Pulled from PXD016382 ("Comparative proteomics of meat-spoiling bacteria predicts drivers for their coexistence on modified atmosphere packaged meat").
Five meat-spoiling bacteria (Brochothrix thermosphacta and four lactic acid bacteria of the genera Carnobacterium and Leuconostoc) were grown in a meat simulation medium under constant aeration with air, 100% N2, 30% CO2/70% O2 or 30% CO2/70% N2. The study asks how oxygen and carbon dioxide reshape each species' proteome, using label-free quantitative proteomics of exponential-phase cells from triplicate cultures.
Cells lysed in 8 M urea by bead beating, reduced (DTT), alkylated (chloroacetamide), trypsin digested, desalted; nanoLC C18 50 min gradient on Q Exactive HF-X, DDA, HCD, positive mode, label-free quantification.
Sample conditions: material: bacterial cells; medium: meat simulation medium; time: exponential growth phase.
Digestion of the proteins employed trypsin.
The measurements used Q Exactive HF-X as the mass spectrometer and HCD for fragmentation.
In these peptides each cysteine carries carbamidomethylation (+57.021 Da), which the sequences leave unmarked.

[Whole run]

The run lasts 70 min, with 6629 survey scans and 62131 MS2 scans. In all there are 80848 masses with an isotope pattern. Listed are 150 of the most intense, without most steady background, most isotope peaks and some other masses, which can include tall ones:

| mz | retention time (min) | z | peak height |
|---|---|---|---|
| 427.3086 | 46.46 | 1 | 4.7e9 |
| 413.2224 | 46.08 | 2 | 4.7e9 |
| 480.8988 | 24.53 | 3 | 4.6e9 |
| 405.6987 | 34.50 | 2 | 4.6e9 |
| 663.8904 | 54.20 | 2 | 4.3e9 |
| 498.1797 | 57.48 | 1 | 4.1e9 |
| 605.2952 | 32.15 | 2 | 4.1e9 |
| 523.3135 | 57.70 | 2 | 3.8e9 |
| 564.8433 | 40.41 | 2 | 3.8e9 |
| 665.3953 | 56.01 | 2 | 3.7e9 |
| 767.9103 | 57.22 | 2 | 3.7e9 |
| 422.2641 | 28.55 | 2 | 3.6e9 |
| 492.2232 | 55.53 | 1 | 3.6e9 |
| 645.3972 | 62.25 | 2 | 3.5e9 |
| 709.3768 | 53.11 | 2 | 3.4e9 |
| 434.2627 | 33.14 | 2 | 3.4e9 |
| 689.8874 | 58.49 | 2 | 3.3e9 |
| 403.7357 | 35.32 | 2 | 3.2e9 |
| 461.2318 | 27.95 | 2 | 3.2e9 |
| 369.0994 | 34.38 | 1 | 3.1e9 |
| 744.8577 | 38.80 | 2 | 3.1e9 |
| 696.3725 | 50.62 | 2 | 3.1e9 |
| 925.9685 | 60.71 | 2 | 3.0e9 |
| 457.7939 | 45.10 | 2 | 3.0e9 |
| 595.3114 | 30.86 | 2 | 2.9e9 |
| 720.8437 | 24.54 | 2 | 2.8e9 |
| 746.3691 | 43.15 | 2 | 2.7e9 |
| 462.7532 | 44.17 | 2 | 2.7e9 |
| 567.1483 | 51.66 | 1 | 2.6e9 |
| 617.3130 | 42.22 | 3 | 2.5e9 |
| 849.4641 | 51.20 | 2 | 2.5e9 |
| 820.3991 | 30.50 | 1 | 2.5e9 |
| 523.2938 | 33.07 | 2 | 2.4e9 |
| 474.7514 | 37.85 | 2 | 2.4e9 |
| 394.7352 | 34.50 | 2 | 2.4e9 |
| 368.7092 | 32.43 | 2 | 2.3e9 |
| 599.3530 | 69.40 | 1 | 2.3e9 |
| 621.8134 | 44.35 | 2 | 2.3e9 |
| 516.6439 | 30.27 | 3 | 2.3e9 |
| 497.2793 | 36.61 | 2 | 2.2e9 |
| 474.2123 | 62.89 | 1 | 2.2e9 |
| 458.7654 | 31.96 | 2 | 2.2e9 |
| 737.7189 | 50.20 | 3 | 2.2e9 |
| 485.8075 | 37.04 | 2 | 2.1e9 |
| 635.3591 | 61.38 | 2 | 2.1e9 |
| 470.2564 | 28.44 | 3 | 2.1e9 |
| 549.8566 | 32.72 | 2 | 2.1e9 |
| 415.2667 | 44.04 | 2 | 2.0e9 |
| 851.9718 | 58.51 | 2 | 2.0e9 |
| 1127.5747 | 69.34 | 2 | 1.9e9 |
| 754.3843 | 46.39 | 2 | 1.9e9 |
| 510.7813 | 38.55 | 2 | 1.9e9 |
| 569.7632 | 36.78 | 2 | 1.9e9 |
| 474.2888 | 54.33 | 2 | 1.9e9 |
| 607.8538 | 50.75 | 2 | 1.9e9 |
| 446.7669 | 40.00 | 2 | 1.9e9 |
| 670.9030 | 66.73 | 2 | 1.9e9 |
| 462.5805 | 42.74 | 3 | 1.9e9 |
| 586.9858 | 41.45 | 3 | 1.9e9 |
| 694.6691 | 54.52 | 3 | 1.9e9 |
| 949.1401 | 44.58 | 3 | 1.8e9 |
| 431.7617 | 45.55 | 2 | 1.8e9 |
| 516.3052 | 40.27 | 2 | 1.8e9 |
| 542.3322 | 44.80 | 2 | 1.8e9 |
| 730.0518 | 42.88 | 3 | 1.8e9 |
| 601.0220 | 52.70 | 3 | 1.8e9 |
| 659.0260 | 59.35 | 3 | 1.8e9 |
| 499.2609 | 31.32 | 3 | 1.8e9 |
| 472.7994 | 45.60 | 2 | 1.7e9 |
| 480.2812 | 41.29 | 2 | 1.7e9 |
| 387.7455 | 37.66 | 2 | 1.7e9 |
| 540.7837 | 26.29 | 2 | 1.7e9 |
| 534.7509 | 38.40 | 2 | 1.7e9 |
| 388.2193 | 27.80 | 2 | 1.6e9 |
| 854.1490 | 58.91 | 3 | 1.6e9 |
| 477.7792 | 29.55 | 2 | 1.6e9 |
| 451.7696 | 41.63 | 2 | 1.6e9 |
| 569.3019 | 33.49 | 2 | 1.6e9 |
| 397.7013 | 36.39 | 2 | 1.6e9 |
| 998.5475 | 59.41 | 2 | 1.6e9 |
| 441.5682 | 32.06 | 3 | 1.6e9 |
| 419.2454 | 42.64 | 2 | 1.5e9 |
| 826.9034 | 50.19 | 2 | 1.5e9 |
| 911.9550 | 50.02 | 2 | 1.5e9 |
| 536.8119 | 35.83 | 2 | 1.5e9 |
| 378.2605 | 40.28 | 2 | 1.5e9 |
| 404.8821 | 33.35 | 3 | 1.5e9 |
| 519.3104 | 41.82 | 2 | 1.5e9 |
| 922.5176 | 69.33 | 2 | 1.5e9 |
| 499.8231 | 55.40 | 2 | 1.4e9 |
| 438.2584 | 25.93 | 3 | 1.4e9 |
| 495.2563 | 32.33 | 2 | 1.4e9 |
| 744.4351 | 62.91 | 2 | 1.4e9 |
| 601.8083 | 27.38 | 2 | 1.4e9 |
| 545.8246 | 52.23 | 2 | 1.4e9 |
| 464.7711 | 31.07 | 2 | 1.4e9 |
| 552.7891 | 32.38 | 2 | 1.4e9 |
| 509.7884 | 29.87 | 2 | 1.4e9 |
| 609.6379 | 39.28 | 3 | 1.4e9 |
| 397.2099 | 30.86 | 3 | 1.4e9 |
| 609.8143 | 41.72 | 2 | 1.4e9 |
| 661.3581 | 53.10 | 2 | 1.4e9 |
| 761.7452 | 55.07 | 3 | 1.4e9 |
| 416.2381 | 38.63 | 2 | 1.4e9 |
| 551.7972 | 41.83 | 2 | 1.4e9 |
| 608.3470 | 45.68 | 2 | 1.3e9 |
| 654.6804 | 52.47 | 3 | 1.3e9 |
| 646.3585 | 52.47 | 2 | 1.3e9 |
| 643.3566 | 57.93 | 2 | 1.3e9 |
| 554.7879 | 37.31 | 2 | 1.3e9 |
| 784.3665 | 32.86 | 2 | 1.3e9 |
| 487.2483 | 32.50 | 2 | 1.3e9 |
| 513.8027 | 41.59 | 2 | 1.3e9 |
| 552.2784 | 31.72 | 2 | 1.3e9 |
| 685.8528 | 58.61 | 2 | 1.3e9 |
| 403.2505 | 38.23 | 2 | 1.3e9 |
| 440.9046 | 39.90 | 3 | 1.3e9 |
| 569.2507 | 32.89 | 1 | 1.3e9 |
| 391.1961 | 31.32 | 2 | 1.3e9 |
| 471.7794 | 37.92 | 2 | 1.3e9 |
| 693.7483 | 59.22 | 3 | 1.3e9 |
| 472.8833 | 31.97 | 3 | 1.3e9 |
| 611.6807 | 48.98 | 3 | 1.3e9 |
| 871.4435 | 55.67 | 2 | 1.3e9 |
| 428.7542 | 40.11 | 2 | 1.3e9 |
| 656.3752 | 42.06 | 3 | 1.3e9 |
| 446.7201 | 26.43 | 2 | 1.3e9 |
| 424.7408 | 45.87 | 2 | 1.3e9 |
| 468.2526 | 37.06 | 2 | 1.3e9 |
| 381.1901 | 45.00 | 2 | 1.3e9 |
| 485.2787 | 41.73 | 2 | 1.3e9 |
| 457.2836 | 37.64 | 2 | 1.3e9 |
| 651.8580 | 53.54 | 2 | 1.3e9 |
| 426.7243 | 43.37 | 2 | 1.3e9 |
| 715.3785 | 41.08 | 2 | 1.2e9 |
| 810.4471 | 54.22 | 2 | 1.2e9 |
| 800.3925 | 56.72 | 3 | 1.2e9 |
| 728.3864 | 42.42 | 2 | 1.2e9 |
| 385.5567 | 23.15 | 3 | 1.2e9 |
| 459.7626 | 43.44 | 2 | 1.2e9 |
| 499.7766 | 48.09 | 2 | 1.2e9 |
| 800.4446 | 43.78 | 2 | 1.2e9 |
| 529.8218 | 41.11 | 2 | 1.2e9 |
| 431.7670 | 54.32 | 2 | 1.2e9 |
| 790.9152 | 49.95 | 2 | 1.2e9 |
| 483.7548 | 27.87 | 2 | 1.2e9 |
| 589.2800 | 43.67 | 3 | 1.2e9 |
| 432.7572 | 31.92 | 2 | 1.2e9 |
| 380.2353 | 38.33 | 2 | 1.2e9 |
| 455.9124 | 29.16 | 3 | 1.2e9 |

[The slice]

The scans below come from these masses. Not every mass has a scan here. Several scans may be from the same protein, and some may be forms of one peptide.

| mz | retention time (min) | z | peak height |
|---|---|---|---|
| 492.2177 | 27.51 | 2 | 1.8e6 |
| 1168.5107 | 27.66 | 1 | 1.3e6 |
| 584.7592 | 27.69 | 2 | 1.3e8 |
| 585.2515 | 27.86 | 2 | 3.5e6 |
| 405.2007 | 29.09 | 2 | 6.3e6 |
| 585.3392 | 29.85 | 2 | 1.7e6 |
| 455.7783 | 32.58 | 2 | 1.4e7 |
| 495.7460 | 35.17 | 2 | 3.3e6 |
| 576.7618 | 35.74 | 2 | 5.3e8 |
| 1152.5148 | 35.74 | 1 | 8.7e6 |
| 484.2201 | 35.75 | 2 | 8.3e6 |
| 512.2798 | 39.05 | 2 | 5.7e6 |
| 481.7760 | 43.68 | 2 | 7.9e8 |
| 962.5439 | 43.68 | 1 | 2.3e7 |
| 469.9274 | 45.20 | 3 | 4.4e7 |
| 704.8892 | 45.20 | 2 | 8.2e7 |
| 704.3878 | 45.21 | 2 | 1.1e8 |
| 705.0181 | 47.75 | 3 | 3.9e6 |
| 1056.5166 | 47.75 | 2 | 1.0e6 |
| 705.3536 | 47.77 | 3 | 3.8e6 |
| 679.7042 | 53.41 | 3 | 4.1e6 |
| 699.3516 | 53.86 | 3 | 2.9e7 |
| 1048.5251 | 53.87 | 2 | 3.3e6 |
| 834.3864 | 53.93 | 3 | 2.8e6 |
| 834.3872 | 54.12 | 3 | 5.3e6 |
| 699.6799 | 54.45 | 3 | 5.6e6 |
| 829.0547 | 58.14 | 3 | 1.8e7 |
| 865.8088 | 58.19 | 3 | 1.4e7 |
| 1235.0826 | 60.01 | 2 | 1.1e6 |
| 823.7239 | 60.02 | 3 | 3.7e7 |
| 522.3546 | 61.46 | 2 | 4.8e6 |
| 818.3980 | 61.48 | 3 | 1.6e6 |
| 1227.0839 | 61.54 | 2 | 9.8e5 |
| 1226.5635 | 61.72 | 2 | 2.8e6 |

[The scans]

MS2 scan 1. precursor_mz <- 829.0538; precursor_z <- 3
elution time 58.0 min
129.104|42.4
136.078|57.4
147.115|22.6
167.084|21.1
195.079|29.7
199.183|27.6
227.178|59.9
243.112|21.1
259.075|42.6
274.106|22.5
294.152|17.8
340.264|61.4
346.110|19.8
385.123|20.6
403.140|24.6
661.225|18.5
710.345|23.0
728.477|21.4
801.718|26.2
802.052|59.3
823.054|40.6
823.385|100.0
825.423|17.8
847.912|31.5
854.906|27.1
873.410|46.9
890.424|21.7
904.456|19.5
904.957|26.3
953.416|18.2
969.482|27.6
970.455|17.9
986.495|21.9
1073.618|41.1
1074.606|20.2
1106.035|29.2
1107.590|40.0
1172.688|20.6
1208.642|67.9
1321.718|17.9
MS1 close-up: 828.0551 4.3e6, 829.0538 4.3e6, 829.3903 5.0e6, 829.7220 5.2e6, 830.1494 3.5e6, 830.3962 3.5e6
Call: QM[Oxidation]SGEEILEEEIKEAQEMAM[Oxidation]K
Confidence: 0.80
Lower-ranked matches: QM[Oxidation]SGEEILEEEIKEAQEM[Oxidation]AMK (prob. 0.10)
The peaks do not settle the modification site.
Matched peaks, assuming the first: precursor-NH3(3+) at 823.385; b2-NH3 at 259.075; y1-H2O at 129.104; precursor-H2O(3+) at 823.054; y14(2+) at 847.912; y15(2+) 13C at 904.957; y1 at 147.115; b3-NH3 at 346.110; y15(2+) at 904.456; b6-NH3 at 661.225; y8 at 953.416; y2 at 294.152

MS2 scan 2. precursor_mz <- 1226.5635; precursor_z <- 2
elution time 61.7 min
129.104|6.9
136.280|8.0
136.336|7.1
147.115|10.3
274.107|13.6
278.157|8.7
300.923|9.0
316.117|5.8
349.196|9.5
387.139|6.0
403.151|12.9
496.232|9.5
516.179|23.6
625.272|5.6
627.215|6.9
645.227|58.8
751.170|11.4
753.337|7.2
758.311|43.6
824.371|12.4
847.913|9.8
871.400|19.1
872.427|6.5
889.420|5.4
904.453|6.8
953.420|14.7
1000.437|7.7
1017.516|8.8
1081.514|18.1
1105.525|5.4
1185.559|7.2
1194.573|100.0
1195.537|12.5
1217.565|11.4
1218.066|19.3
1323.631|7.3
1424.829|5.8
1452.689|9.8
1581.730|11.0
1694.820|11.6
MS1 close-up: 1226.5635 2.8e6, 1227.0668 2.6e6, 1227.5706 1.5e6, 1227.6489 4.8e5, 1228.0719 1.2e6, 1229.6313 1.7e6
Call: [Gln->pyro-Glu]-QMSGEEILEEEIKEAQEM[Oxidation]AMK
Confidence: 0.98
Matched peaks: precursor-CH4SO(2+) at 1194.573; b6 at 645.227; b7 at 758.311; b5 at 516.179; precursor-NH3(2+) at 1218.066; b8 at 871.400; y9 at 1081.514; y8 at 953.420; internal SGE at 274.107; internal SGEE at 403.151; y7 at 824.371; y14 at 1694.820; precursor-H2O(2+) at 1217.565; y13 at 1581.730; y1 at 147.115; y14(2+) at 847.913; y12 at 1452.689; y3 at 349.196; y4 at 496.232; y9-CH4SO at 1017.516; y2 at 278.157; b9 at 1000.437; y11 at 1323.631; y6 at 753.337; y1-H2O at 129.104; b6-H2O at 627.215; y15(2+) at 904.453; b4 at 387.139; internal GEE at 316.117; y5 at 625.272; y8-CH4SO at 889.420; y19(2+) at 1105.525

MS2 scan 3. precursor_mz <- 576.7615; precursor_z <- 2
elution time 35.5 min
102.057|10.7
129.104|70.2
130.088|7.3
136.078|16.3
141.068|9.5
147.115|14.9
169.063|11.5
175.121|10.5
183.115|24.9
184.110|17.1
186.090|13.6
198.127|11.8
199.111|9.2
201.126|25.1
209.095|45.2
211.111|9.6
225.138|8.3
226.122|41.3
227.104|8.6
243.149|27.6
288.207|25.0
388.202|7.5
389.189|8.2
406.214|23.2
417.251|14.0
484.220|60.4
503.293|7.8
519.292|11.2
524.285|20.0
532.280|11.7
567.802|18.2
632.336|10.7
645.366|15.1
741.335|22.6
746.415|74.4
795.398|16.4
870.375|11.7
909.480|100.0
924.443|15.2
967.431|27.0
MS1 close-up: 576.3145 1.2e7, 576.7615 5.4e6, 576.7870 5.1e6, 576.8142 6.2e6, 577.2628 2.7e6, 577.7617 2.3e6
Call: ANPESNDMFK
Confidence: 0.90
Matched peaks: y1-H2O at 129.104; y8(2+) at 484.220; y8 at 967.431; y6 at 741.335; y1 at 147.115; b2 at 186.090; y7 at 870.375; b2-NH3 at 169.063; immonium E at 102.057; y1-NH3 at 130.088
Apparently also in the isolation window: NKYTIDEIR, 2+, precursor 576.31. Ions: y1 at 175.121; b2 at 243.149; y2 at 288.207; b3 at 406.214; y3 at 417.251; y4 at 532.280; y5 at 645.366; y6 at 746.415; y7 at 909.480

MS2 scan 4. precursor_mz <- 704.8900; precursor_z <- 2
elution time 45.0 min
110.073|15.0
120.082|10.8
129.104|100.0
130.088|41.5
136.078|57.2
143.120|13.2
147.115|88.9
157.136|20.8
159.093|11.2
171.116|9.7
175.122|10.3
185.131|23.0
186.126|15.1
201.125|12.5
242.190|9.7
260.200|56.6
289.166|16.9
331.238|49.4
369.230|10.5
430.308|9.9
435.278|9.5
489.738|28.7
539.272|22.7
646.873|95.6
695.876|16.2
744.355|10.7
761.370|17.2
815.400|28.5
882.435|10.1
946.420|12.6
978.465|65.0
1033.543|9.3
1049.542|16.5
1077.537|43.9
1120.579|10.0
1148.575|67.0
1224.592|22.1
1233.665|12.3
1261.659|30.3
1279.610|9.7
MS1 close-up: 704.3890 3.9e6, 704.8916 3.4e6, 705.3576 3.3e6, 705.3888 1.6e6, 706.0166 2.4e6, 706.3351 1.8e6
Call: DLRETEAYVALK as its M+1 isotope
Confidence: 0.99
Matched peaks: y1-H2O at 129.104; y11(2+) at 646.873; y1 at 147.115; b10 at 1148.575; b8 at 978.465; immonium Y at 136.078; y2 at 260.200; y3 at 331.238; b9 at 1077.537; y1-NH3 at 130.088; b11 at 1261.659; b8(2+) at 489.738; b7 at 815.400; internal AL at 185.131; b9(2+) at 539.272; internal AL-CO at 157.136; a9 at 1049.542; precursor-NH3(2+) at 695.876; internal VA-CO at 143.120; a2 at 201.125; a11 at 1233.665; b6 at 744.355; a10 at 1120.579; y4 at 430.308; y2-H2O at 242.190; internal VA at 171.116

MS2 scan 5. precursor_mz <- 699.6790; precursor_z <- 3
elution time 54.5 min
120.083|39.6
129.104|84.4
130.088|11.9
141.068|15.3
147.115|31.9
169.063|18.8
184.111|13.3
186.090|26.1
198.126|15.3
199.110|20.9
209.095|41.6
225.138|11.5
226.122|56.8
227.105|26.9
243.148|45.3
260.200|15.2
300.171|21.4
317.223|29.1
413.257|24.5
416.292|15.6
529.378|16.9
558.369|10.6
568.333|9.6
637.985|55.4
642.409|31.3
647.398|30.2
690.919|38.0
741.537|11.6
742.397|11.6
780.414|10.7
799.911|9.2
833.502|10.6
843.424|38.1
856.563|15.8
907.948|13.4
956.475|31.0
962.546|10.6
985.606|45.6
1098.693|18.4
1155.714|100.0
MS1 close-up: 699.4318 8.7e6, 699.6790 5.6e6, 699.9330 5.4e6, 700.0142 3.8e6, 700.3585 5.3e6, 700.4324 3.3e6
Relative to scan 3, the neutral mass is about 944.51 Da heavier. Recurring here: that scan's b2 and y1. Moved by the same mass, divided by the ion's charge: that scan's y8(2+) to 956.475 (y16(2+) here).
Call: ANPESN[Deamidated]DMFKEFQGIQIK
Confidence: 0.98
Matched peaks: y1-H2O at 129.104; y16(3+) at 637.985; immonium F at 120.083; y14(2+) at 843.424; y1 at 147.115; y16(2+) at 956.475; b2 at 186.090; b2-NH3 at 169.063; y2 at 260.200; y15(2+) at 907.948; y1-NH3 at 130.088; y12(2+) at 742.397; y8 at 962.546; y5 at 558.369; y7 at 833.502; y13(2+) at 799.911

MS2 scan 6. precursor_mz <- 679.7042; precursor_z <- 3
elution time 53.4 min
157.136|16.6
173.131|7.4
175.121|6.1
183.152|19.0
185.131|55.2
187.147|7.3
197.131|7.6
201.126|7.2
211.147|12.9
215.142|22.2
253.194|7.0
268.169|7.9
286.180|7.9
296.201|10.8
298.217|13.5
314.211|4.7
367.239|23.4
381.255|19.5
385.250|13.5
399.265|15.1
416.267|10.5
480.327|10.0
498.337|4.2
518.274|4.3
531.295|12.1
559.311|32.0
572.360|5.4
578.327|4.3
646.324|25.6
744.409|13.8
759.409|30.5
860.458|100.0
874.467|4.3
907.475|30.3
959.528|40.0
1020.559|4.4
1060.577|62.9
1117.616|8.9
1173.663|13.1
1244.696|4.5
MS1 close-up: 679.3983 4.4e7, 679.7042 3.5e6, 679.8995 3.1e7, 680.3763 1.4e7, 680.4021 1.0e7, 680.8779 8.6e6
Call: IQQEHITQLAGWLSQGAR as its M+1 isotope
Confidence: 0.35
Matched peaks: y1 at 175.121; y8 at 874.467; y5 at 518.274

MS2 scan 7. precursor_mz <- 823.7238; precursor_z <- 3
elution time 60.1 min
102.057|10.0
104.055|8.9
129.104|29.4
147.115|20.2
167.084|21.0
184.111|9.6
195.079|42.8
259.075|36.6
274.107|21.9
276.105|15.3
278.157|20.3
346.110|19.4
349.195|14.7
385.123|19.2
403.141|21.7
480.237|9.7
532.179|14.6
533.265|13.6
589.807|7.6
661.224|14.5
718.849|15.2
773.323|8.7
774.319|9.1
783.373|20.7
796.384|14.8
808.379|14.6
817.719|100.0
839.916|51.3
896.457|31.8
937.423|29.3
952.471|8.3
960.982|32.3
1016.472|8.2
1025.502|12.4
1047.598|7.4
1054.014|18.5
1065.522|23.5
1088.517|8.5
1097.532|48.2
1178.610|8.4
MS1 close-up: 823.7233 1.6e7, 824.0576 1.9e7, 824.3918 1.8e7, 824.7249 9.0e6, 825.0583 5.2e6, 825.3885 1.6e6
Relative to scan 2, this peptide measures about 17.04 Da heavier. Shared peaks include that scan's y1, y2 and y3.
Call: QM[Oxidation]SGEEILEEEIKEAQEMAMK
Confidence: 0.99
Matched peaks: precursor-H2O(3+) at 817.719; y14(2+) at 839.916; y19(2+) at 1097.532; b2-NH3 at 259.075; y16(2+) at 960.982; y15(2+) at 896.457; y1-H2O at 129.104; y8 at 937.423; y9 at 1065.522; internal SGE at 274.107; y13(2+) at 783.373; y2 at 278.157; y1 at 147.115; b3-NH3 at 346.110; y18(2+) at 1054.014; b2 at 276.105; y12(2+) at 718.849; y3 at 349.195; b5-NH3 at 532.179; y7 at 808.379; b6-NH3 at 661.224; y9(2+) at 533.265; y17(2+) at 1025.502; immonium E at 102.057; y4 at 480.237; immonium M at 104.055; b7-H2O at 773.323; y19-H2O(2+) at 1088.517; y10 at 1178.610; y16-NH3(2+) at 952.471; y10(2+) at 589.807

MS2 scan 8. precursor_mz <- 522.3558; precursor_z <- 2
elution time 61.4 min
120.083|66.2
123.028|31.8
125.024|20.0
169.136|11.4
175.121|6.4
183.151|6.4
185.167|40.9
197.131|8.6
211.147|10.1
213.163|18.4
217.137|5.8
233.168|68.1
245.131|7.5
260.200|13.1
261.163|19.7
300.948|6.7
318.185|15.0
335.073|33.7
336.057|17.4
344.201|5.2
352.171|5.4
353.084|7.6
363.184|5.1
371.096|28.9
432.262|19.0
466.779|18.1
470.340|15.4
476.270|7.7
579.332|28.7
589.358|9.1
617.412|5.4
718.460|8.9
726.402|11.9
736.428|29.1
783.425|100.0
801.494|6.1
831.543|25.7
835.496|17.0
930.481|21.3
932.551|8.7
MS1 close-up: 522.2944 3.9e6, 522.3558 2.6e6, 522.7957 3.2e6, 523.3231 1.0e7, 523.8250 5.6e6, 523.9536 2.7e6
Call: IVLTFPLIK
Confidence: 0.99
Matched peaks: immonium F at 120.083; a2 at 185.167; y7 at 831.543; b2 at 213.163; y4 at 470.340; y2 at 260.200; y6 at 718.460; y5 at 617.412
Apparently also in the isolation window: LPVFLLGMR, 2+, precursor 523.32. Ions: y1 at 175.121; b2 at 211.147; y3 at 363.184; y4 at 476.270; y5 at 589.358; y6 at 736.428; y7 at 835.496; y8 at 932.551

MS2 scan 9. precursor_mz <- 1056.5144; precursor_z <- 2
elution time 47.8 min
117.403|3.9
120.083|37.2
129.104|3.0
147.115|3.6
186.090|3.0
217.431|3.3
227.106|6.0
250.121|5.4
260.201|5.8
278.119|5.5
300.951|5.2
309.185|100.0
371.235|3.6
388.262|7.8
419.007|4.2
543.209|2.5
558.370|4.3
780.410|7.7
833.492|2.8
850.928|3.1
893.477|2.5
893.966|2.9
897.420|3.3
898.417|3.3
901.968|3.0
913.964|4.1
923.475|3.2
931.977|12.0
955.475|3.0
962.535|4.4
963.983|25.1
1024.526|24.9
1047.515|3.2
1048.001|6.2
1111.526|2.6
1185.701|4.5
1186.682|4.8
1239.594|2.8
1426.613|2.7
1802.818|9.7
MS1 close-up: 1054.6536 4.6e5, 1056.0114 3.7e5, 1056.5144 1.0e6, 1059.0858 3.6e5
Relative to scan 5, this peptide measures about 15.00 Da heavier. Recurring here: that scan's b2, y1, y2, y5, y7 and y8. Moved by the same mass, divided by the ion's charge: that scan's y14(2+) to 850.928, y16(2+) to 963.983.
Call: ANPESNDM[Oxidation]FKEFQGIQIK
Confidence: 0.90
Matched peaks: immonium F at 120.083; y16(2+) at 963.983; precursor-CH4SO(2+) at 1024.526; y16-CH4SO(2+) at 931.977; y3 at 388.262; precursor-NH3(2+) at 1048.001; y2 at 260.201; y8 at 962.535; y5 at 558.370; y1 at 147.115; y3-NH3 at 371.235; precursor-H2O(2+) at 1047.515; y14(2+) at 850.928; y1-H2O at 129.104; b2 at 186.090; y16-NH3(2+) at 955.475; y7 at 833.492; b12 at 1426.613; internal PESND at 543.209

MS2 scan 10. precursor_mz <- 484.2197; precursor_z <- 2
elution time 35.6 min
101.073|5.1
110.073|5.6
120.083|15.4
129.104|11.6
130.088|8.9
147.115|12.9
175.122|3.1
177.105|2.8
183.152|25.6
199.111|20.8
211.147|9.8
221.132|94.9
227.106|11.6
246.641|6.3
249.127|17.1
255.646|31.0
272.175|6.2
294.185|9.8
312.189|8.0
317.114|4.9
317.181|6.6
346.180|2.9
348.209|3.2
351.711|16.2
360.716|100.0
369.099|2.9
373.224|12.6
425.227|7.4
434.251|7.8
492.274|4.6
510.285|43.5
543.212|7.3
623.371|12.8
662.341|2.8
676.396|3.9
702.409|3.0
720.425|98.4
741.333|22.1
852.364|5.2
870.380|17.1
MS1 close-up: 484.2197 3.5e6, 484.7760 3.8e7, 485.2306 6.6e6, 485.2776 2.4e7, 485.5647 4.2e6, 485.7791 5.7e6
Against scan 3, this peptide measures about 185.08 Da lighter. The two peak together, so the shorter may have broken off the longer in the ion source. Recurring here: that scan's y1, y6 and y7.
Call: PESNDMFK
Confidence: 0.99
Matched peaks: y6 at 741.333; a2 at 199.111; y7 at 870.380; immonium F at 120.083; y1 at 147.115; b2 at 227.106; y1-H2O at 129.104; y2 at 294.185; y1-NH3 at 130.088; y3 at 425.227; b5 at 543.212; y7-H2O at 852.364; internal SND at 317.114

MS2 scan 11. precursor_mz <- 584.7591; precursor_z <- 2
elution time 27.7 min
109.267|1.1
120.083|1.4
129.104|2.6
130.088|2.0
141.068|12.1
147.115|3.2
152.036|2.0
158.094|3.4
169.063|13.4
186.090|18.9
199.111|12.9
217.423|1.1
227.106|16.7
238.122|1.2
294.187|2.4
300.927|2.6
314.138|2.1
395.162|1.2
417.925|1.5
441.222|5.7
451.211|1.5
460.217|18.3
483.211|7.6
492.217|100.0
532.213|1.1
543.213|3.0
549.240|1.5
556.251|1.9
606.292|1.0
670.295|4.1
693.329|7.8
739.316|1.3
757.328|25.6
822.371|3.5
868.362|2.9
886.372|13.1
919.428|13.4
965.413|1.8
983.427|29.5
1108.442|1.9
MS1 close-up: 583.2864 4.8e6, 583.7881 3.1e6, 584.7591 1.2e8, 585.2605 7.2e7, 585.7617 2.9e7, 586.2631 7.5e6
Against scan 3, this peptide measures about 16.00 Da heavier. The peaks in common include scan 3's b2 and y1. Moved by the same mass, divided by the ion's charge: scan 3's y6 to 757.328, y7 to 886.372, y8 to 983.427, y8(2+) to 492.217.
Call: ANPESNDM[Oxidation]FK
Confidence: 0.99
Matched peaks: y8(2+) at 492.217; y8 at 983.427; y6 at 757.328; b2 at 186.090; y8-CH4SO(2+) at 460.217; internal PE at 227.106; y8-CH4SO at 919.428; b2-NH3 at 169.063; y7 at 886.372; internal PE-CO at 199.111; y6-CH4SO at 693.329; y8-H2O(2+) at 483.211; y3 at 441.222; y5 at 670.295; y7-CH4SO at 822.371; a2 at 158.094; y1 at 147.115; internal PESND at 543.213; y7-H2O at 868.362; y1-H2O at 129.104; y2 at 294.187; internal PES at 314.138; y1-NH3 at 130.088; y4 at 556.251; y8-H2O at 965.413; y9(2+) at 549.240; immonium F at 120.083; y6-H2O at 739.316; b4-NH3 at 395.162; y5-CH4SO at 606.292

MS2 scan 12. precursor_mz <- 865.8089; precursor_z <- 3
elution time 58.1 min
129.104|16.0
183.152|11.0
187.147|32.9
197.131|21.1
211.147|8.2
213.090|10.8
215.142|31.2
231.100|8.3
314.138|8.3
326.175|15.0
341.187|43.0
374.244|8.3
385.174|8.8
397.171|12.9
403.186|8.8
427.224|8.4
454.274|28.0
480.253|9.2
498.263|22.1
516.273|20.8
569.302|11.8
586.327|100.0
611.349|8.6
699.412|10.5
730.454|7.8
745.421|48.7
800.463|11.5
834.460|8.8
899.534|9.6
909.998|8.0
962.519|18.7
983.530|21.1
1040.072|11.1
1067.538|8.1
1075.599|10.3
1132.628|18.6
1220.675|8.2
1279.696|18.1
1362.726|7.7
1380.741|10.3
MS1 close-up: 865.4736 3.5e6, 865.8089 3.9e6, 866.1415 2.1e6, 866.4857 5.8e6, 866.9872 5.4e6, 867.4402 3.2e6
Call: LTETAIFADSPHELGIVTIPDKIN as its M+1 isotope
Confidence: 0.90
Matched peaks: y5 at 586.327; internal PDK at 341.187; a2 at 187.147; b2 at 215.142; internal IPDK at 454.274; b5-H2O at 498.263; y18(2+) at 983.530; b2-H2O at 197.131; b5 at 516.273; b3-H2O at 326.175; y5-NH3 at 569.302; y7 at 800.463; y19(2+) at 1040.072; internal IP-CO at 183.152; internal PD at 213.090; y6 at 699.412; y20(2+) at 1075.599; y8 at 899.534; internal TETA at 403.186; b6-H2O at 611.349; b4-H2O at 427.224; internal TE at 231.100; y3 at 374.244; internal IP at 211.147; y17(2+) at 909.998

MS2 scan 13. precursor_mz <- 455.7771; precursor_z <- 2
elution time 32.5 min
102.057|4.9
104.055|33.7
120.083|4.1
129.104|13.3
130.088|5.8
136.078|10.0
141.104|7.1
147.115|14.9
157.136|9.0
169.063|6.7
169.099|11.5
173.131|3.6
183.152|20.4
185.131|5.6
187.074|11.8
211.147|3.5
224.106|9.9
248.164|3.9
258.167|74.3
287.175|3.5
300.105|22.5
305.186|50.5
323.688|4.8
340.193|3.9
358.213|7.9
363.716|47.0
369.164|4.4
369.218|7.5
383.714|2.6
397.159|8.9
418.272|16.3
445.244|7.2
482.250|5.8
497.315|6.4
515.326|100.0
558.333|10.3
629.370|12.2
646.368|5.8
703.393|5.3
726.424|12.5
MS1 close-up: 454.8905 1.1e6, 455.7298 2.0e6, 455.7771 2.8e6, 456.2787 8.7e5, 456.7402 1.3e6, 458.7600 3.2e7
Call: LAPAISPNK
Confidence: 0.99
Matched peaks: y7(2+) at 363.716; y1 at 147.115; y1-H2O at 129.104; y7 at 726.424; y6 at 629.370; y5 at 558.333; a2 at 157.136; y3 at 358.213; internal PAIS at 369.218; y4 at 445.244; y1-NH3 at 130.088; b2 at 185.131

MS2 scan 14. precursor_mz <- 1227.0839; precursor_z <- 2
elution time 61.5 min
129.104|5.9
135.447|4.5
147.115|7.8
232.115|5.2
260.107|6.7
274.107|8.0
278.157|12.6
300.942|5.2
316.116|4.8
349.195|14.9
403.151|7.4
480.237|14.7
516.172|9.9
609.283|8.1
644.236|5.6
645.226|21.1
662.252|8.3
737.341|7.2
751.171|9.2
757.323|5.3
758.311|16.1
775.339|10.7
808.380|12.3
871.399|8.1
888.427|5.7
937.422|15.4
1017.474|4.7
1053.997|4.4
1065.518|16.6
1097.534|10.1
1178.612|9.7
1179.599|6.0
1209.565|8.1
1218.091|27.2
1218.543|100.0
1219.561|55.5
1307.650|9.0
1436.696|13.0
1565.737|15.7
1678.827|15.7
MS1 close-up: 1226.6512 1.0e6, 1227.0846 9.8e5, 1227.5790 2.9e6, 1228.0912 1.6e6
Compared with scan 7, the neutral mass is about 16.00 Da lighter. Recurring here: scan 7's y2, y3, y4, y7, y8, y9, y10 and y19(2+). Moved by the same mass: scan 7's b2 to 260.107.
Call: QMSGEEILEEEIKEAQEMAMK
Confidence: 0.99
Matched peaks: precursor-H2O(2+) at 1218.091; b6-NH3 at 645.226; y9 at 1065.518; b7-NH3 at 758.311; y14 at 1678.827; y13 at 1565.737; y8 at 937.422; y3 at 349.195; y4 at 480.237; y12 at 1436.696; y2 at 278.157; y7 at 808.380; b7 at 775.339; y19(2+) at 1097.534; y10 at 1178.612; y11 at 1307.650; b6 at 662.252; y5 at 609.283; b8-NH3 at 871.399; internal SGE at 274.107; y1 at 147.115; internal SGEE at 403.151; y6 at 737.341; b2 at 260.107; y1-H2O at 129.104; b8 at 888.427; b6-H2O at 644.236; b7-H2O at 757.323; a2 at 232.115; internal GEE at 316.116; b9 at 1017.474

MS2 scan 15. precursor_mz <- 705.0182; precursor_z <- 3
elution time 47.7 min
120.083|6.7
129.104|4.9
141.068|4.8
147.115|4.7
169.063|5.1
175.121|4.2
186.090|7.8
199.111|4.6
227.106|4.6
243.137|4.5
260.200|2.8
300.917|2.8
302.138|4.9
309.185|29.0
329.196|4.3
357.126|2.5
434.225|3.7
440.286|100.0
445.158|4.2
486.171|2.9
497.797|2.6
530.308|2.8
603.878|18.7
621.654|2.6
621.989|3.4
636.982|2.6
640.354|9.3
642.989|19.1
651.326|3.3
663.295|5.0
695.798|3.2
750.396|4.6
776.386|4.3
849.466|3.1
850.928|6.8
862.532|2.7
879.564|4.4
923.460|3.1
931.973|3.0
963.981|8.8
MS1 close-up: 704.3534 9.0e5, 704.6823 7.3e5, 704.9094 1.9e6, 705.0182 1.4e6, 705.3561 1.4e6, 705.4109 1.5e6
Call: ANPESNDM[Oxidation]FKEFQGIQIK as its M+1 isotope
Confidence: 0.90
Matched peaks: y16(3+) at 642.989; y16(2+) at 963.981; b2 at 186.090; y14(2+) at 850.928; immonium F at 120.083; b2-NH3 at 169.063; y1-H2O at 129.104; y1 at 147.115; y12(2+) at 750.396; y2 at 260.200

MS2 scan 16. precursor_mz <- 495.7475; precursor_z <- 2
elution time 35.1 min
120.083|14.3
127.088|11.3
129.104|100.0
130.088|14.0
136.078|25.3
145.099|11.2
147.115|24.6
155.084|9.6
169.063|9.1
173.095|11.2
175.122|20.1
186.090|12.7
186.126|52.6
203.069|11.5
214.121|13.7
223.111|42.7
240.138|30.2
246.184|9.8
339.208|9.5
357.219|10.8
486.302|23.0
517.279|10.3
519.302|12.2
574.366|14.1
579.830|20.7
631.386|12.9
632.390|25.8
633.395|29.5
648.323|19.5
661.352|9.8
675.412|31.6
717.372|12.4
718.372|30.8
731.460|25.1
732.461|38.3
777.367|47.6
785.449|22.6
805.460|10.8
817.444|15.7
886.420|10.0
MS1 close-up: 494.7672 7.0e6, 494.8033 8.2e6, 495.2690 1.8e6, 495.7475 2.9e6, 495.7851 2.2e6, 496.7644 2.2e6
Call: unknown

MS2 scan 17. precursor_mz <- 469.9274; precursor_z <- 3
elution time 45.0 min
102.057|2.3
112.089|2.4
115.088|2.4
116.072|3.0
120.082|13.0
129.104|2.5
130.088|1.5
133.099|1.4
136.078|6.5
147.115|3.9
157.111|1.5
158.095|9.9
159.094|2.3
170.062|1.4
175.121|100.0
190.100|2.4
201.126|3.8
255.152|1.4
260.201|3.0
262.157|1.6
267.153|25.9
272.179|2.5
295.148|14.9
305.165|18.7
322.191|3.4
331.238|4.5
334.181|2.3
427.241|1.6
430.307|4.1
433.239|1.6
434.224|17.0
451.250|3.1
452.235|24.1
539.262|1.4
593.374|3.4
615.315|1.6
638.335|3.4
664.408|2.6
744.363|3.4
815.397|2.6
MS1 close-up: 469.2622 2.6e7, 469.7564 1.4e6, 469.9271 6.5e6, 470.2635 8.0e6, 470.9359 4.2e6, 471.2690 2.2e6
Call: DLRETEAYVALK
Confidence: 0.90
Matched peaks: immonium Y at 136.078; y3 at 331.238; y4 at 430.307; y1 at 147.115; a2 at 201.126; y5 at 593.374; b6 at 744.363; y2 at 260.201; y6 at 664.408; b7 at 815.397; y1-H2O at 129.104; immonium R-NH3 at 112.089; immonium E at 102.057; b5 at 615.315; y1-NH3 at 130.088; b9(2+) at 539.262

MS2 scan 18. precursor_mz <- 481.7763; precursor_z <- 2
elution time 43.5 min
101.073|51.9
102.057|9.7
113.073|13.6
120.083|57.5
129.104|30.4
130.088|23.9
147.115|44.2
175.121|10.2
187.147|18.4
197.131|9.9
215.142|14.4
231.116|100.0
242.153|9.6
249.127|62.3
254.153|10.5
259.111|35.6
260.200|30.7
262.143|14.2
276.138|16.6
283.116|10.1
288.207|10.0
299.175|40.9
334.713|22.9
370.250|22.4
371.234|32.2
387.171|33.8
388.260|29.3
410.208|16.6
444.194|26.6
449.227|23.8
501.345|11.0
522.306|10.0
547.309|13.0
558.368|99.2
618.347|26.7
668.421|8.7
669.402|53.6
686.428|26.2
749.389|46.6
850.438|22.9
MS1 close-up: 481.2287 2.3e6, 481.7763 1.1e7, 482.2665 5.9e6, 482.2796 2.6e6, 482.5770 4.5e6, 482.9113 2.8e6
Compared with scan 5, this peptide measures about 1134.48 Da lighter. Recurring here: scan 5's y1, y2 and y5.
Call: EFQGIQIK
Confidence: 0.99
Matched peaks: y5 at 558.368; a2 at 249.127; immonium F at 120.083; y6-NH3 at 669.402; immonium Q at 101.073; y1 at 147.115; internal QGI at 299.175; b2-H2O at 259.111; b3-H2O at 387.171; y3-NH3 at 371.234; y2 at 260.200; y1-H2O at 129.104; y3 at 388.260; b4-H2O at 444.194; y6 at 686.428; y1-NH3 at 130.088; y3-H2O at 370.250; internal FQ at 276.138; y4 at 501.345; a1 at 102.057; internal IQ at 242.153

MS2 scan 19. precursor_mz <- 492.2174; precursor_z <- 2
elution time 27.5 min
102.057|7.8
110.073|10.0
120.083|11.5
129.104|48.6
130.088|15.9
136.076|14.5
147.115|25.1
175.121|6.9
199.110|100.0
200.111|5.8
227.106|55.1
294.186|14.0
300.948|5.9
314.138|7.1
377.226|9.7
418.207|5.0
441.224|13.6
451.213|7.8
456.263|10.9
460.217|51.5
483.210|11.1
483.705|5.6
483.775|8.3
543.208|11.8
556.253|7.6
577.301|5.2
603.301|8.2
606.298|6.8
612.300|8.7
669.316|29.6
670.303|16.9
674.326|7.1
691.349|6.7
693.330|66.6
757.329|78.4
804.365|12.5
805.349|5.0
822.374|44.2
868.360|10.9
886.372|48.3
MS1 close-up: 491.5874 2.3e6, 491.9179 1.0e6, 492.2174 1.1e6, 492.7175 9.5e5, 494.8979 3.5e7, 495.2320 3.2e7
Relative to scan 10, the neutral mass is about 16.00 Da heavier. The peaks in common include scan 10's b2, b5, y1 and y2. Shifted by that mass: scan 10's y3 to 441.224, y6 to 757.329, y7 to 886.372.
Call: PESNDM[Oxidation]FK
Confidence: 0.99
Matched peaks: a2 at 199.110; y6 at 757.329; y6-CH4SO at 693.330; b2 at 227.106; precursor-CH4SO(2+) at 460.217; y1-H2O at 129.104; y7 at 886.372; y7-CH4SO at 822.374; y1 at 147.115; y5 at 670.303; y1-NH3 at 130.088; y2 at 294.186; y3 at 441.224; b5 at 543.208; immonium F at 120.083; precursor-H2O(2+) at 483.210; y7-H2O at 868.360; y3-CH4SO at 377.226; immonium E at 102.057; y4 at 556.253; b3 at 314.138; y5-CH4SO at 606.298; a2 13C at 200.111; precursor-NH3(2+) at 483.705

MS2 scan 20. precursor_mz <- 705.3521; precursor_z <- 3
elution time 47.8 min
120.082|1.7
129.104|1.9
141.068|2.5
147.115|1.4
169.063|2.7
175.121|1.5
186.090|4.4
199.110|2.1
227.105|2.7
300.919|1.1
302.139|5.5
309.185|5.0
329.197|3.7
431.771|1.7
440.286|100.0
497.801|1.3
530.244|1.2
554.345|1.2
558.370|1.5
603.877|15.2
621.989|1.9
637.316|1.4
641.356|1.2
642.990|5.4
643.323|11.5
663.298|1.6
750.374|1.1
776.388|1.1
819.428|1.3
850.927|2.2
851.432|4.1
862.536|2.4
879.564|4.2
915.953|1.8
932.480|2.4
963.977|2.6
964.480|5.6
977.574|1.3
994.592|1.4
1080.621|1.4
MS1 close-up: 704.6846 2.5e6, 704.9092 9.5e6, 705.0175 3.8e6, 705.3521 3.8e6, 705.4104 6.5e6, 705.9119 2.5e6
Call: ANPESNDM[Oxidation]FKEFQGIQIK as its M+2 isotope
Confidence: 0.85
Matched peaks: y16(3+) 13C at 643.323; y16(2+) 13C at 964.480; y16(3+) at 642.990; b2 at 186.090; y14(2+) 13C at 851.432; b2-NH3 at 169.063; y16(2+) at 963.977; y14(2+) at 850.927; y1-H2O at 129.104; immonium F at 120.082; y5 at 558.370; y1 at 147.115

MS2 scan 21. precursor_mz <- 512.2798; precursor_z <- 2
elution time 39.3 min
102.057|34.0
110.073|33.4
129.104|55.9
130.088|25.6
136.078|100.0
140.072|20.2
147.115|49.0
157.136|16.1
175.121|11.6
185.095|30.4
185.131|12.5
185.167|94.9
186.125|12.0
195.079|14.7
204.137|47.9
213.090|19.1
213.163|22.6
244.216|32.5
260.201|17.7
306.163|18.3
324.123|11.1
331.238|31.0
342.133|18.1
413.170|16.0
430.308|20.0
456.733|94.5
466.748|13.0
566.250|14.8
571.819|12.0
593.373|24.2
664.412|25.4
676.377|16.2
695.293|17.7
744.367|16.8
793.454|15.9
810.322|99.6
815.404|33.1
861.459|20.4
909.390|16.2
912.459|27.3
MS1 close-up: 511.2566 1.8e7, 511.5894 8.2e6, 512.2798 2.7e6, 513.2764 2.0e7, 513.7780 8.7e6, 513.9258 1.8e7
Compared with scan 17, the neutral mass is about 384.22 Da lighter. The peaks in common include that scan's y1, y2, y3, y4, y5 and y6.
Call: ETEAYVALK
Confidence: 0.99
Matched peaks: immonium Y at 136.078; y1-H2O at 129.104; y1 at 147.115; a1 at 102.057; y3 at 331.238; y1-NH3 at 130.088; y6 at 664.412; y5 at 593.373; y4 at 430.308; b2-H2O at 213.090; b3-H2O at 342.133; y2 at 260.201; b4-H2O at 413.170; y7 at 793.454
Apparently also in the isolation window: LVDEMEMR, 2+, precursor 511.74. Ions: y1 at 175.121; b2 at 213.163; y2 at 306.163; y4 at 566.250; y5 at 695.293; y6 at 810.322; y7 at 909.390

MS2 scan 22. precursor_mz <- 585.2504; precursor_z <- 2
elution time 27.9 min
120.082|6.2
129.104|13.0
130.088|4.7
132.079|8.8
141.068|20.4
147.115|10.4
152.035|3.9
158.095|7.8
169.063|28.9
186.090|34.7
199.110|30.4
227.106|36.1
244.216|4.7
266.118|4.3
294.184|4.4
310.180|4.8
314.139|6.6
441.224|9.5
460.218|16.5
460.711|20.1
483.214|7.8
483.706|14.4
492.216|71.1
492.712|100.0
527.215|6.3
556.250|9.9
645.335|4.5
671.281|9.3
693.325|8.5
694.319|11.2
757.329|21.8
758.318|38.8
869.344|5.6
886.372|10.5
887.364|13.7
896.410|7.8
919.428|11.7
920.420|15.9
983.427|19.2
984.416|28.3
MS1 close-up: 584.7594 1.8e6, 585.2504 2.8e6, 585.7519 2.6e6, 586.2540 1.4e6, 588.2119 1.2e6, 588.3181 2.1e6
Relative to scan 11, the neutral mass is about 0.98 Da heavier. Recurring here: that scan's b2, y1, y2, y3 and y4. Moved by the same mass, divided by the ion's charge: that scan's y5 to 671.281, y6 to 758.318, y7 to 887.364, y8 to 984.416, y8(2+) to 492.712.
Call: ANPESN[Deamidated]DM[Oxidation]FK
Confidence: 0.98
Matched peaks: y8(2+) at 492.712; y6 at 758.318; internal PE at 227.106; b2 at 186.090; internal PE-CO at 199.110; b2-NH3 at 169.063; y8 at 984.416; y8-CH4SO(2+) at 460.711; y8-CH4SO at 920.420; y8-H2O(2+) at 483.706; y7 at 887.364; y1-H2O at 129.104; y6-CH4SO at 694.319; y1 at 147.115; y4 at 556.250; y3 at 441.224; y5 at 671.281; a2 at 158.095; internal PES at 314.139; immonium F at 120.082; y7-H2O at 869.344; y1-NH3 at 130.088; y2 at 294.184; b3-NH3 at 266.118

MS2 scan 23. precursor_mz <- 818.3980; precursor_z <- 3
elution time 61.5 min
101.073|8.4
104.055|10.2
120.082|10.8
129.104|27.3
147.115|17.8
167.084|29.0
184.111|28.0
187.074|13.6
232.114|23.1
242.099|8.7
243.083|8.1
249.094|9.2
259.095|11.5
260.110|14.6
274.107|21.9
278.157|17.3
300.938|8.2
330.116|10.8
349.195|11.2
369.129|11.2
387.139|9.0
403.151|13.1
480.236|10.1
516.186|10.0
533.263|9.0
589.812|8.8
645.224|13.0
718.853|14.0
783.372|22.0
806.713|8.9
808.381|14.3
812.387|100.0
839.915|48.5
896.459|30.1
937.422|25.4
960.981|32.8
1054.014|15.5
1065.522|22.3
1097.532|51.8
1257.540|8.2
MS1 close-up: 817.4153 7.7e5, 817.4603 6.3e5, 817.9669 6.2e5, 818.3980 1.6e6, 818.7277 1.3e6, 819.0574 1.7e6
Same neutral mass as scan 14, at another charge and at about the same time. Shared peaks include that scan's y1, y2, y3, y4, y7, y8, y9 and y19(2+).
Call: QMSGEEILEEEIKEAQEMAMK
Confidence: 0.90
Matched peaks: precursor-H2O(3+) at 812.387; y19(2+) at 1097.532; y14(2+) at 839.915; y16(2+) at 960.981; y15(2+) at 896.459; y1-H2O at 129.104; y8 at 937.422; a2 at 232.114; y9 at 1065.522; y13(2+) at 783.372; internal SGE at 274.107; y1 at 147.115; y2 at 278.157; y18(2+) at 1054.014; b2 at 260.110; y7 at 808.381; y12(2+) at 718.853; internal GE at 187.074; internal SGEE at 403.151; b6-NH3 at 645.224; internal EE at 259.095; y3 at 349.195; b3-NH3 at 330.116; immonium M at 104.055; y4 at 480.236; b5-NH3 at 516.186; y9(2+) at 533.263; b4-NH3 at 387.139; y10(2+) at 589.812; b2-H2O at 242.099; a1 at 101.073; b11-H2O at 1257.540; b2-NH3 at 243.083

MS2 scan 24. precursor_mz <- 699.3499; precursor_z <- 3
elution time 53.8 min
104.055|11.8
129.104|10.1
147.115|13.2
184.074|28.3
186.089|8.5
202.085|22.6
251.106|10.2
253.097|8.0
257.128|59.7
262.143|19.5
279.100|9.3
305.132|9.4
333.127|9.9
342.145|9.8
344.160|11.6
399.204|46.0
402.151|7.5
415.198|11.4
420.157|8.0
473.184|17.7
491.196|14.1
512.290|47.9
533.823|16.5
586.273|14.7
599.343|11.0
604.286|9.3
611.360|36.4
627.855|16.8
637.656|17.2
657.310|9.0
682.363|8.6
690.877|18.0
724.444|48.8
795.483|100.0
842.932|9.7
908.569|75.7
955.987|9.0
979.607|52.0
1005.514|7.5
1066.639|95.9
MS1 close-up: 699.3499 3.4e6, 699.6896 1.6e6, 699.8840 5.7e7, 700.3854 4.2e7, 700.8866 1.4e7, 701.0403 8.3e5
Compared with scan 5, the neutral mass is about 0.99 Da lighter. The peaks in common include scan 5's b2 and y1. Shifted by that mass, divided by the ion's charge: scan 5's y14(2+) to 842.932, y16(2+) to 955.987.
Call: ANPESNDMFKEFQGIQIK
Confidence: 0.60
Matched peaks: y1 at 147.115; immonium M at 104.055; y1-H2O at 129.104; y14(2+) at 842.932; y16(2+) at 955.987; b2 at 186.089

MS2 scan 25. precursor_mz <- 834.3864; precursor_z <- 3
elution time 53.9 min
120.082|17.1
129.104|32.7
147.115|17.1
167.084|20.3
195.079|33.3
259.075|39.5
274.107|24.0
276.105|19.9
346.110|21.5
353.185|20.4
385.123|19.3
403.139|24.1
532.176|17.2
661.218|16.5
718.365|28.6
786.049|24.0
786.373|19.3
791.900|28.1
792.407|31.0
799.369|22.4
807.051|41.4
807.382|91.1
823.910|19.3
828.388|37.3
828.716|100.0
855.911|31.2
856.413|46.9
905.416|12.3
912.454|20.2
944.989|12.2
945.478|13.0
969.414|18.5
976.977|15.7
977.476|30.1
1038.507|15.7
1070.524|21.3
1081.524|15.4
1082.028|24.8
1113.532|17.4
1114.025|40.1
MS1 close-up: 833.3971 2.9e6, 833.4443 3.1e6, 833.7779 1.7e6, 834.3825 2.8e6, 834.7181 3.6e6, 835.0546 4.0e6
Call: QM[Oxidation]SGEEILEEEIKEAQEM[Dioxidation]AMK
Confidence: 0.25
Lower-ranked matches: QM[Oxidation]SGEEILEEEIKEAQEMAM[Dioxidation]K (prob. 0.10)
The peaks do not settle the modification site.
Matched peaks, assuming the first: precursor-NH3(3+) at 828.716; y14(2+) 13C at 856.413; y19(2+) 13C at 1114.025; b2-NH3 at 259.075; precursor-H2O(3+) at 828.388; y1-H2O at 129.104; y14(2+) at 855.911; y16(2+) 13C at 977.476; internal SGE at 274.107; y13(2+) at 799.369; b3-NH3 at 346.110; y15(2+) at 912.454; b2 at 276.105; y8 at 969.414; y19(2+) at 1113.532; b5-NH3 at 532.176; y1 at 147.115; b6-NH3 at 661.218; y16(2+) at 976.977

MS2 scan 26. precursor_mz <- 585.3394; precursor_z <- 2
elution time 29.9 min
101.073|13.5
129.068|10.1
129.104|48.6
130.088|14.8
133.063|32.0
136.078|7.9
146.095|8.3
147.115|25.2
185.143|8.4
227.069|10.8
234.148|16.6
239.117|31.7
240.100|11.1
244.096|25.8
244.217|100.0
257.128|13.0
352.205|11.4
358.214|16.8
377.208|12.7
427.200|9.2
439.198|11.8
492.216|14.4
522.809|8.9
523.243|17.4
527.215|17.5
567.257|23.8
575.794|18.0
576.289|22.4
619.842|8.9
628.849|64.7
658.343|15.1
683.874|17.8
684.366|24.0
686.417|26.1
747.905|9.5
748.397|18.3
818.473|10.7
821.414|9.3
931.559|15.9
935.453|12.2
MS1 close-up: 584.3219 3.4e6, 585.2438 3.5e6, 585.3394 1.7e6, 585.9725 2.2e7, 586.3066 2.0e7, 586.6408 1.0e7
Call: THLITTATSPK
Confidence: 0.65
Matched peaks: y1-H2O at 129.104; b2 at 239.117; y1 at 147.115; y9 at 931.559; y1-NH3 at 130.088; b3 at 352.205; y8 at 818.473

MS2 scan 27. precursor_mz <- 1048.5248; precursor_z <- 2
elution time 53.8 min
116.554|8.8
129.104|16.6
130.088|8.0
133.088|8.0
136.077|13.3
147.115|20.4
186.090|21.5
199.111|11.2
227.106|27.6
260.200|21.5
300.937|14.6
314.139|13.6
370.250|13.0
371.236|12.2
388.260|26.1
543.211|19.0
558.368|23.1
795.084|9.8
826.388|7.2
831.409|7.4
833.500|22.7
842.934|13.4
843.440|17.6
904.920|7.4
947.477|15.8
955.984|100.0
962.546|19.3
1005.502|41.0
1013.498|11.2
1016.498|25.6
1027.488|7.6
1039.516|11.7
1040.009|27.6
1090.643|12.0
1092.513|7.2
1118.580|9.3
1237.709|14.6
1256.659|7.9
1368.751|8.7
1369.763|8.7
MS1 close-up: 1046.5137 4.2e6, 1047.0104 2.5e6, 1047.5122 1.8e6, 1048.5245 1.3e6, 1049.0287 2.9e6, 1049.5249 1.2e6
Relative to scan 5, the neutral mass is about 0.98 Da lighter. Recurring here: that scan's b2, y1, y2, y5, y7 and y8. Moved by the same mass, divided by the ion's charge: scan 5's y14(2+) to 842.934, y16(2+) to 955.984.
Call: ANPESNDMFKEFQGIQIK
Confidence: 0.99
Matched peaks: y16(2+) at 955.984; internal PE at 227.106; precursor-NH3(2+) at 1040.009; y3 at 388.260; y5 at 558.368; y7 at 833.500; b2 at 186.090; y2 at 260.200; y1 at 147.115; y8 at 962.546; internal PESND at 543.211; y14(2+) 13C at 843.440; y1-H2O at 129.104; y16-NH3(2+) at 947.477; y10 at 1237.709; internal PES at 314.139; y14(2+) at 842.934; y3-H2O at 370.250; y3-NH3 at 371.236; y9 at 1090.643; precursor-H2O(2+) at 1039.516; internal PE-CO at 199.111; y11 at 1368.751; y11 13C at 1369.763; y1-NH3 at 130.088

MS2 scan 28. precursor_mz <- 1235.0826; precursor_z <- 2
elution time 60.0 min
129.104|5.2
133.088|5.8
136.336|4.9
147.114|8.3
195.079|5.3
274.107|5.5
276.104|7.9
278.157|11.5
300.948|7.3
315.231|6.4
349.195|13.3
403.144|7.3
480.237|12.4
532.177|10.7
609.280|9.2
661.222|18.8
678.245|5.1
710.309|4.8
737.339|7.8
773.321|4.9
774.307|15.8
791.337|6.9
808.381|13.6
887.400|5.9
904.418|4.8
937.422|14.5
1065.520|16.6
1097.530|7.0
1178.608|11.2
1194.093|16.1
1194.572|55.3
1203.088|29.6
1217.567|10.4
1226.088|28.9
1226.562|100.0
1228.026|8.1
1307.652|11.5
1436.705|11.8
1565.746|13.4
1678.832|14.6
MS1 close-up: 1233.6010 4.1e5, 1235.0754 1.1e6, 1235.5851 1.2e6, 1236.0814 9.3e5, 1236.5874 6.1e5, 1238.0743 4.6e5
The same neutral mass as scan 7, in a different charge state and at about the same time. The peaks in common include scan 7's y2, y3, y4, y7, y8, y9, y10 and y19(2+).
Call: QM[Oxidation]SGEEILEEEIKEAQEMAMK
Confidence: 0.99
Matched peaks: precursor-NH3(2+) at 1226.562; precursor-CH4SO(2+) at 1203.088; precursor-H2O(2+) at 1226.088; b6-NH3 at 661.222; y9 at 1065.520; b7-NH3 at 774.307; y14 at 1678.832; y8 at 937.422; y7 at 808.381; y13 at 1565.746; y3 at 349.195; y4 at 480.237; y12 at 1436.705; y2 at 278.157; y11 at 1307.652; y10 at 1178.608; b5-NH3 at 532.177; y5 at 609.280; y1 at 147.114; b2 at 276.104; y6 at 737.339; y19(2+) at 1097.530; b7 at 791.337; b8-NH3 at 887.400; internal SGE at 274.107; y1-H2O at 129.104; b6 at 678.245; b7-H2O at 773.321; b8 at 904.418

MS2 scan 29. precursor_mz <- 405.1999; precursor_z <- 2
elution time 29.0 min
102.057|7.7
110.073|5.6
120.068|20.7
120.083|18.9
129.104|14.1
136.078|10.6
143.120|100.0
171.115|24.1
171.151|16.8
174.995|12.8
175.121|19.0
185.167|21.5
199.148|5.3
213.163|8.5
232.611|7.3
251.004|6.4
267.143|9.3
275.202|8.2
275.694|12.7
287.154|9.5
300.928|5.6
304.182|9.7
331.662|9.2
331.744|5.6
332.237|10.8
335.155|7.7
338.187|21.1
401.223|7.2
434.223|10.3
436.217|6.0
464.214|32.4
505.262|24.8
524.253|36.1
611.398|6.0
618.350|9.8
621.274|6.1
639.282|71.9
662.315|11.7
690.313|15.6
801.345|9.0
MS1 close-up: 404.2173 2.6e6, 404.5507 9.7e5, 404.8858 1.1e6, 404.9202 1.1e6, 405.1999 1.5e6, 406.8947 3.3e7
Call: GLDGEYR
Confidence: 0.95
Matched peaks: a2 at 143.120; y5 at 639.282; y4 at 524.253; b2 at 171.115; y2 at 338.187; y1 at 175.121; immonium Y at 136.078; immonium E at 102.057; y5-H2O at 621.274

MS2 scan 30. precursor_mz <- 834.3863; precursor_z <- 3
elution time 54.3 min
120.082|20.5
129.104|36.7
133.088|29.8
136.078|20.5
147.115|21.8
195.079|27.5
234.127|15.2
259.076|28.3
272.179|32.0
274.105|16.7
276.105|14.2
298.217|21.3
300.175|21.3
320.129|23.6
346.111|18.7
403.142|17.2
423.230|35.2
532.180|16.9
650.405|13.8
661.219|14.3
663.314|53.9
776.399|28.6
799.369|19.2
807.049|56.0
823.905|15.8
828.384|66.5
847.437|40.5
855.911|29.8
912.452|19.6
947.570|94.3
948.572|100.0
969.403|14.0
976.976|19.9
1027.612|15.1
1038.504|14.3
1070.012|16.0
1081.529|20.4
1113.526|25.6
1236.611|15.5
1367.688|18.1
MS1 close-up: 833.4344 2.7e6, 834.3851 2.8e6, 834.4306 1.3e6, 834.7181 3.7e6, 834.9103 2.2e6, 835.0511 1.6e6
Call: QM[Oxidation]SGEEILEEEIKEAQEM[Dioxidation]AMK
Confidence: 0.25
Lower-ranked matches: QM[Oxidation]SGEEILEEEIKEAQEMAM[Dioxidation]K (prob. 0.10)
The peaks do not settle the modification site.
Matched peaks, assuming the first: precursor-H2O(3+) at 828.384; y1-H2O at 129.104; y14(2+) at 855.911; b2-NH3 at 259.076; y19(2+) at 1113.526; y1 at 147.115; y16(2+) at 976.976; y15(2+) at 912.452; y13(2+) at 799.369; b3-NH3 at 346.111; b5-NH3 at 532.180; internal SGE at 274.105; y18(2+) at 1070.012; b6-NH3 at 661.219; b2 at 276.105

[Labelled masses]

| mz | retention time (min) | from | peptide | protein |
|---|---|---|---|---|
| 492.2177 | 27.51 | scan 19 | PESNDM[Oxidation]FK | UPF0342 protein RAK27_15575 (A0AAW9JTA1) |
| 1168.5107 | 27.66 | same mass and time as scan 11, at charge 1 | ANPESNDM[Oxidation]FK | UPF0342 protein RAK27_15575 (A0AAW9JTA1) |
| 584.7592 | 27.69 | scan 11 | ANPESNDM[Oxidation]FK | UPF0342 protein RAK27_15575 (A0AAW9JTA1) |
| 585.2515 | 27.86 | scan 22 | ANPESN[Deamidated]DM[Oxidation]FK | UPF0342 protein RAK27_15575 (A0AAW9JTA1) |
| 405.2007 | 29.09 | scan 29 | GLDGEYR | Topological determinant of cell division (A0AAW9K690) |
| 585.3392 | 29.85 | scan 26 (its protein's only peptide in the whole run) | THLITTATSPK (uncertain) | NAD(P)H-dependent oxidoreductase (A0AAW9K248), if the peptide is right (rests on one peptide) |
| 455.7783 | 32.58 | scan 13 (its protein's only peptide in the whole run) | LAPAISPNK | Phosphatidate cytidylyltransferase (A0AAW9JXB1) (rests on one peptide) |
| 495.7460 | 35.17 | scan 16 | unknown | - |
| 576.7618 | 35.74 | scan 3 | ANPESNDMFK | UPF0342 protein RAK27_15575 (A0AAW9JTA1) |
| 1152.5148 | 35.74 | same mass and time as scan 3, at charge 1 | ANPESNDMFK | UPF0342 protein RAK27_15575 (A0AAW9JTA1) |
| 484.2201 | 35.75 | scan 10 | PESNDMFK | UPF0342 protein RAK27_15575 (A0AAW9JTA1) |
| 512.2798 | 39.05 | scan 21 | ETEAYVALK | UPF0342 protein RAK27_15575 (A0AAW9JTA1) |
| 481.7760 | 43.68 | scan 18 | EFQGIQIK | UPF0342 protein RAK27_15575 (A0AAW9JTA1) |
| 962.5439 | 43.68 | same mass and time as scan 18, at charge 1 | EFQGIQIK | UPF0342 protein RAK27_15575 (A0AAW9JTA1) |
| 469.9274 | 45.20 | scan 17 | DLRETEAYVALK | UPF0342 protein RAK27_15575 (A0AAW9JTA1) |
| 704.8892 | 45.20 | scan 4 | DLRETEAYVALK as its M+1 isotope | UPF0342 protein RAK27_15575 (A0AAW9JTA1) |
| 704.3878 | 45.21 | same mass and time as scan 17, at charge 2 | DLRETEAYVALK | UPF0342 protein RAK27_15575 (A0AAW9JTA1) |
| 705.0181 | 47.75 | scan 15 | ANPESNDM[Oxidation]FKEFQGIQIK as its M+1 isotope | UPF0342 protein RAK27_15575 (A0AAW9JTA1) |
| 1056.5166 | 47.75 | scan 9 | ANPESNDM[Oxidation]FKEFQGIQIK | UPF0342 protein RAK27_15575 (A0AAW9JTA1) |
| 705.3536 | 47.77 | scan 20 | ANPESNDM[Oxidation]FKEFQGIQIK as its M+2 isotope | UPF0342 protein RAK27_15575 (A0AAW9JTA1) |
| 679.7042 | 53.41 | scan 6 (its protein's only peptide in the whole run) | IQQEHITQLAGWLSQGAR as its M+1 isotope (only a guess) | Aminotransferase class I/II-fold pyridoxal phosphate-dependent enzyme (A0AAW9JVS3), if the peptide is right (rests on one peptide) |
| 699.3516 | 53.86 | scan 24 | ANPESNDMFKEFQGIQIK (uncertain) | UPF0342 protein RAK27_15575 (A0AAW9JTA1), if the peptide is right |
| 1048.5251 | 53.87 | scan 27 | ANPESNDMFKEFQGIQIK | UPF0342 protein RAK27_15575 (A0AAW9JTA1) |
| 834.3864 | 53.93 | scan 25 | QM[Oxidation]SGEEILEEEIKEAQEM[Dioxidation]AMK (only a guess) | UPF0342 protein RAK27_15575 (A0AAW9JTA1), if the peptide is right |
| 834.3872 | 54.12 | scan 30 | QM[Oxidation]SGEEILEEEIKEAQEM[Dioxidation]AMK (only a guess) | UPF0342 protein RAK27_15575 (A0AAW9JTA1), if the peptide is right |
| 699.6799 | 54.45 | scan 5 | ANPESN[Deamidated]DMFKEFQGIQIK | UPF0342 protein RAK27_15575 (A0AAW9JTA1) |
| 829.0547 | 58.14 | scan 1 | QM[Oxidation]SGEEILEEEIKEAQEMAM[Oxidation]K (site uncertain) | UPF0342 protein RAK27_15575 (A0AAW9JTA1) |
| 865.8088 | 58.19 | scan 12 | LTETAIFADSPHELGIVTIPDKIN as its M+1 isotope | Topological determinant of cell division (A0AAW9K690) |
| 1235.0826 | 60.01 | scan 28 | QM[Oxidation]SGEEILEEEIKEAQEMAMK | UPF0342 protein RAK27_15575 (A0AAW9JTA1) |
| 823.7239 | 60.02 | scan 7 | QM[Oxidation]SGEEILEEEIKEAQEMAMK | UPF0342 protein RAK27_15575 (A0AAW9JTA1) |
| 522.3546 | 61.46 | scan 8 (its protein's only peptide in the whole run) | IVLTFPLIK | Aminotransferase class I/II-fold pyridoxal phosphate-dependent enzyme (A0AAW9JVS3) (rests on one peptide) |
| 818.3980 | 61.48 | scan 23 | QMSGEEILEEEIKEAQEMAMK | UPF0342 protein RAK27_15575 (A0AAW9JTA1) |
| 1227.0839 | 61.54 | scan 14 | QMSGEEILEEEIKEAQEMAMK | UPF0342 protein RAK27_15575 (A0AAW9JTA1) |
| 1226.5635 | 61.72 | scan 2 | [Gln->pyro-Glu]-QMSGEEILEEEIKEAQEM[Oxidation]AMK | UPF0342 protein RAK27_15575 (A0AAW9JTA1) |

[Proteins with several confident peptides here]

- Scans 1, 2, 3, 4, 5, 7, 9, 10, 11, 14, 15, 17, 18, 19, 20, 21, 22, 23, 27 and 28: 7 peptides of UPF0342 protein RAK27_15575 (RAK27_15575, A0AAW9JTA1). These scans cover residues 15-26, 34-51 and 56-76 of its 114 residues. Scans 24, 25 and 30 may belong here too.
- Scans 12 and 29: 2 peptides of Topological determinant of cell division (RAK27_08890, A0AAW9K690). These scans cover residues 367-397 of its 397 residues.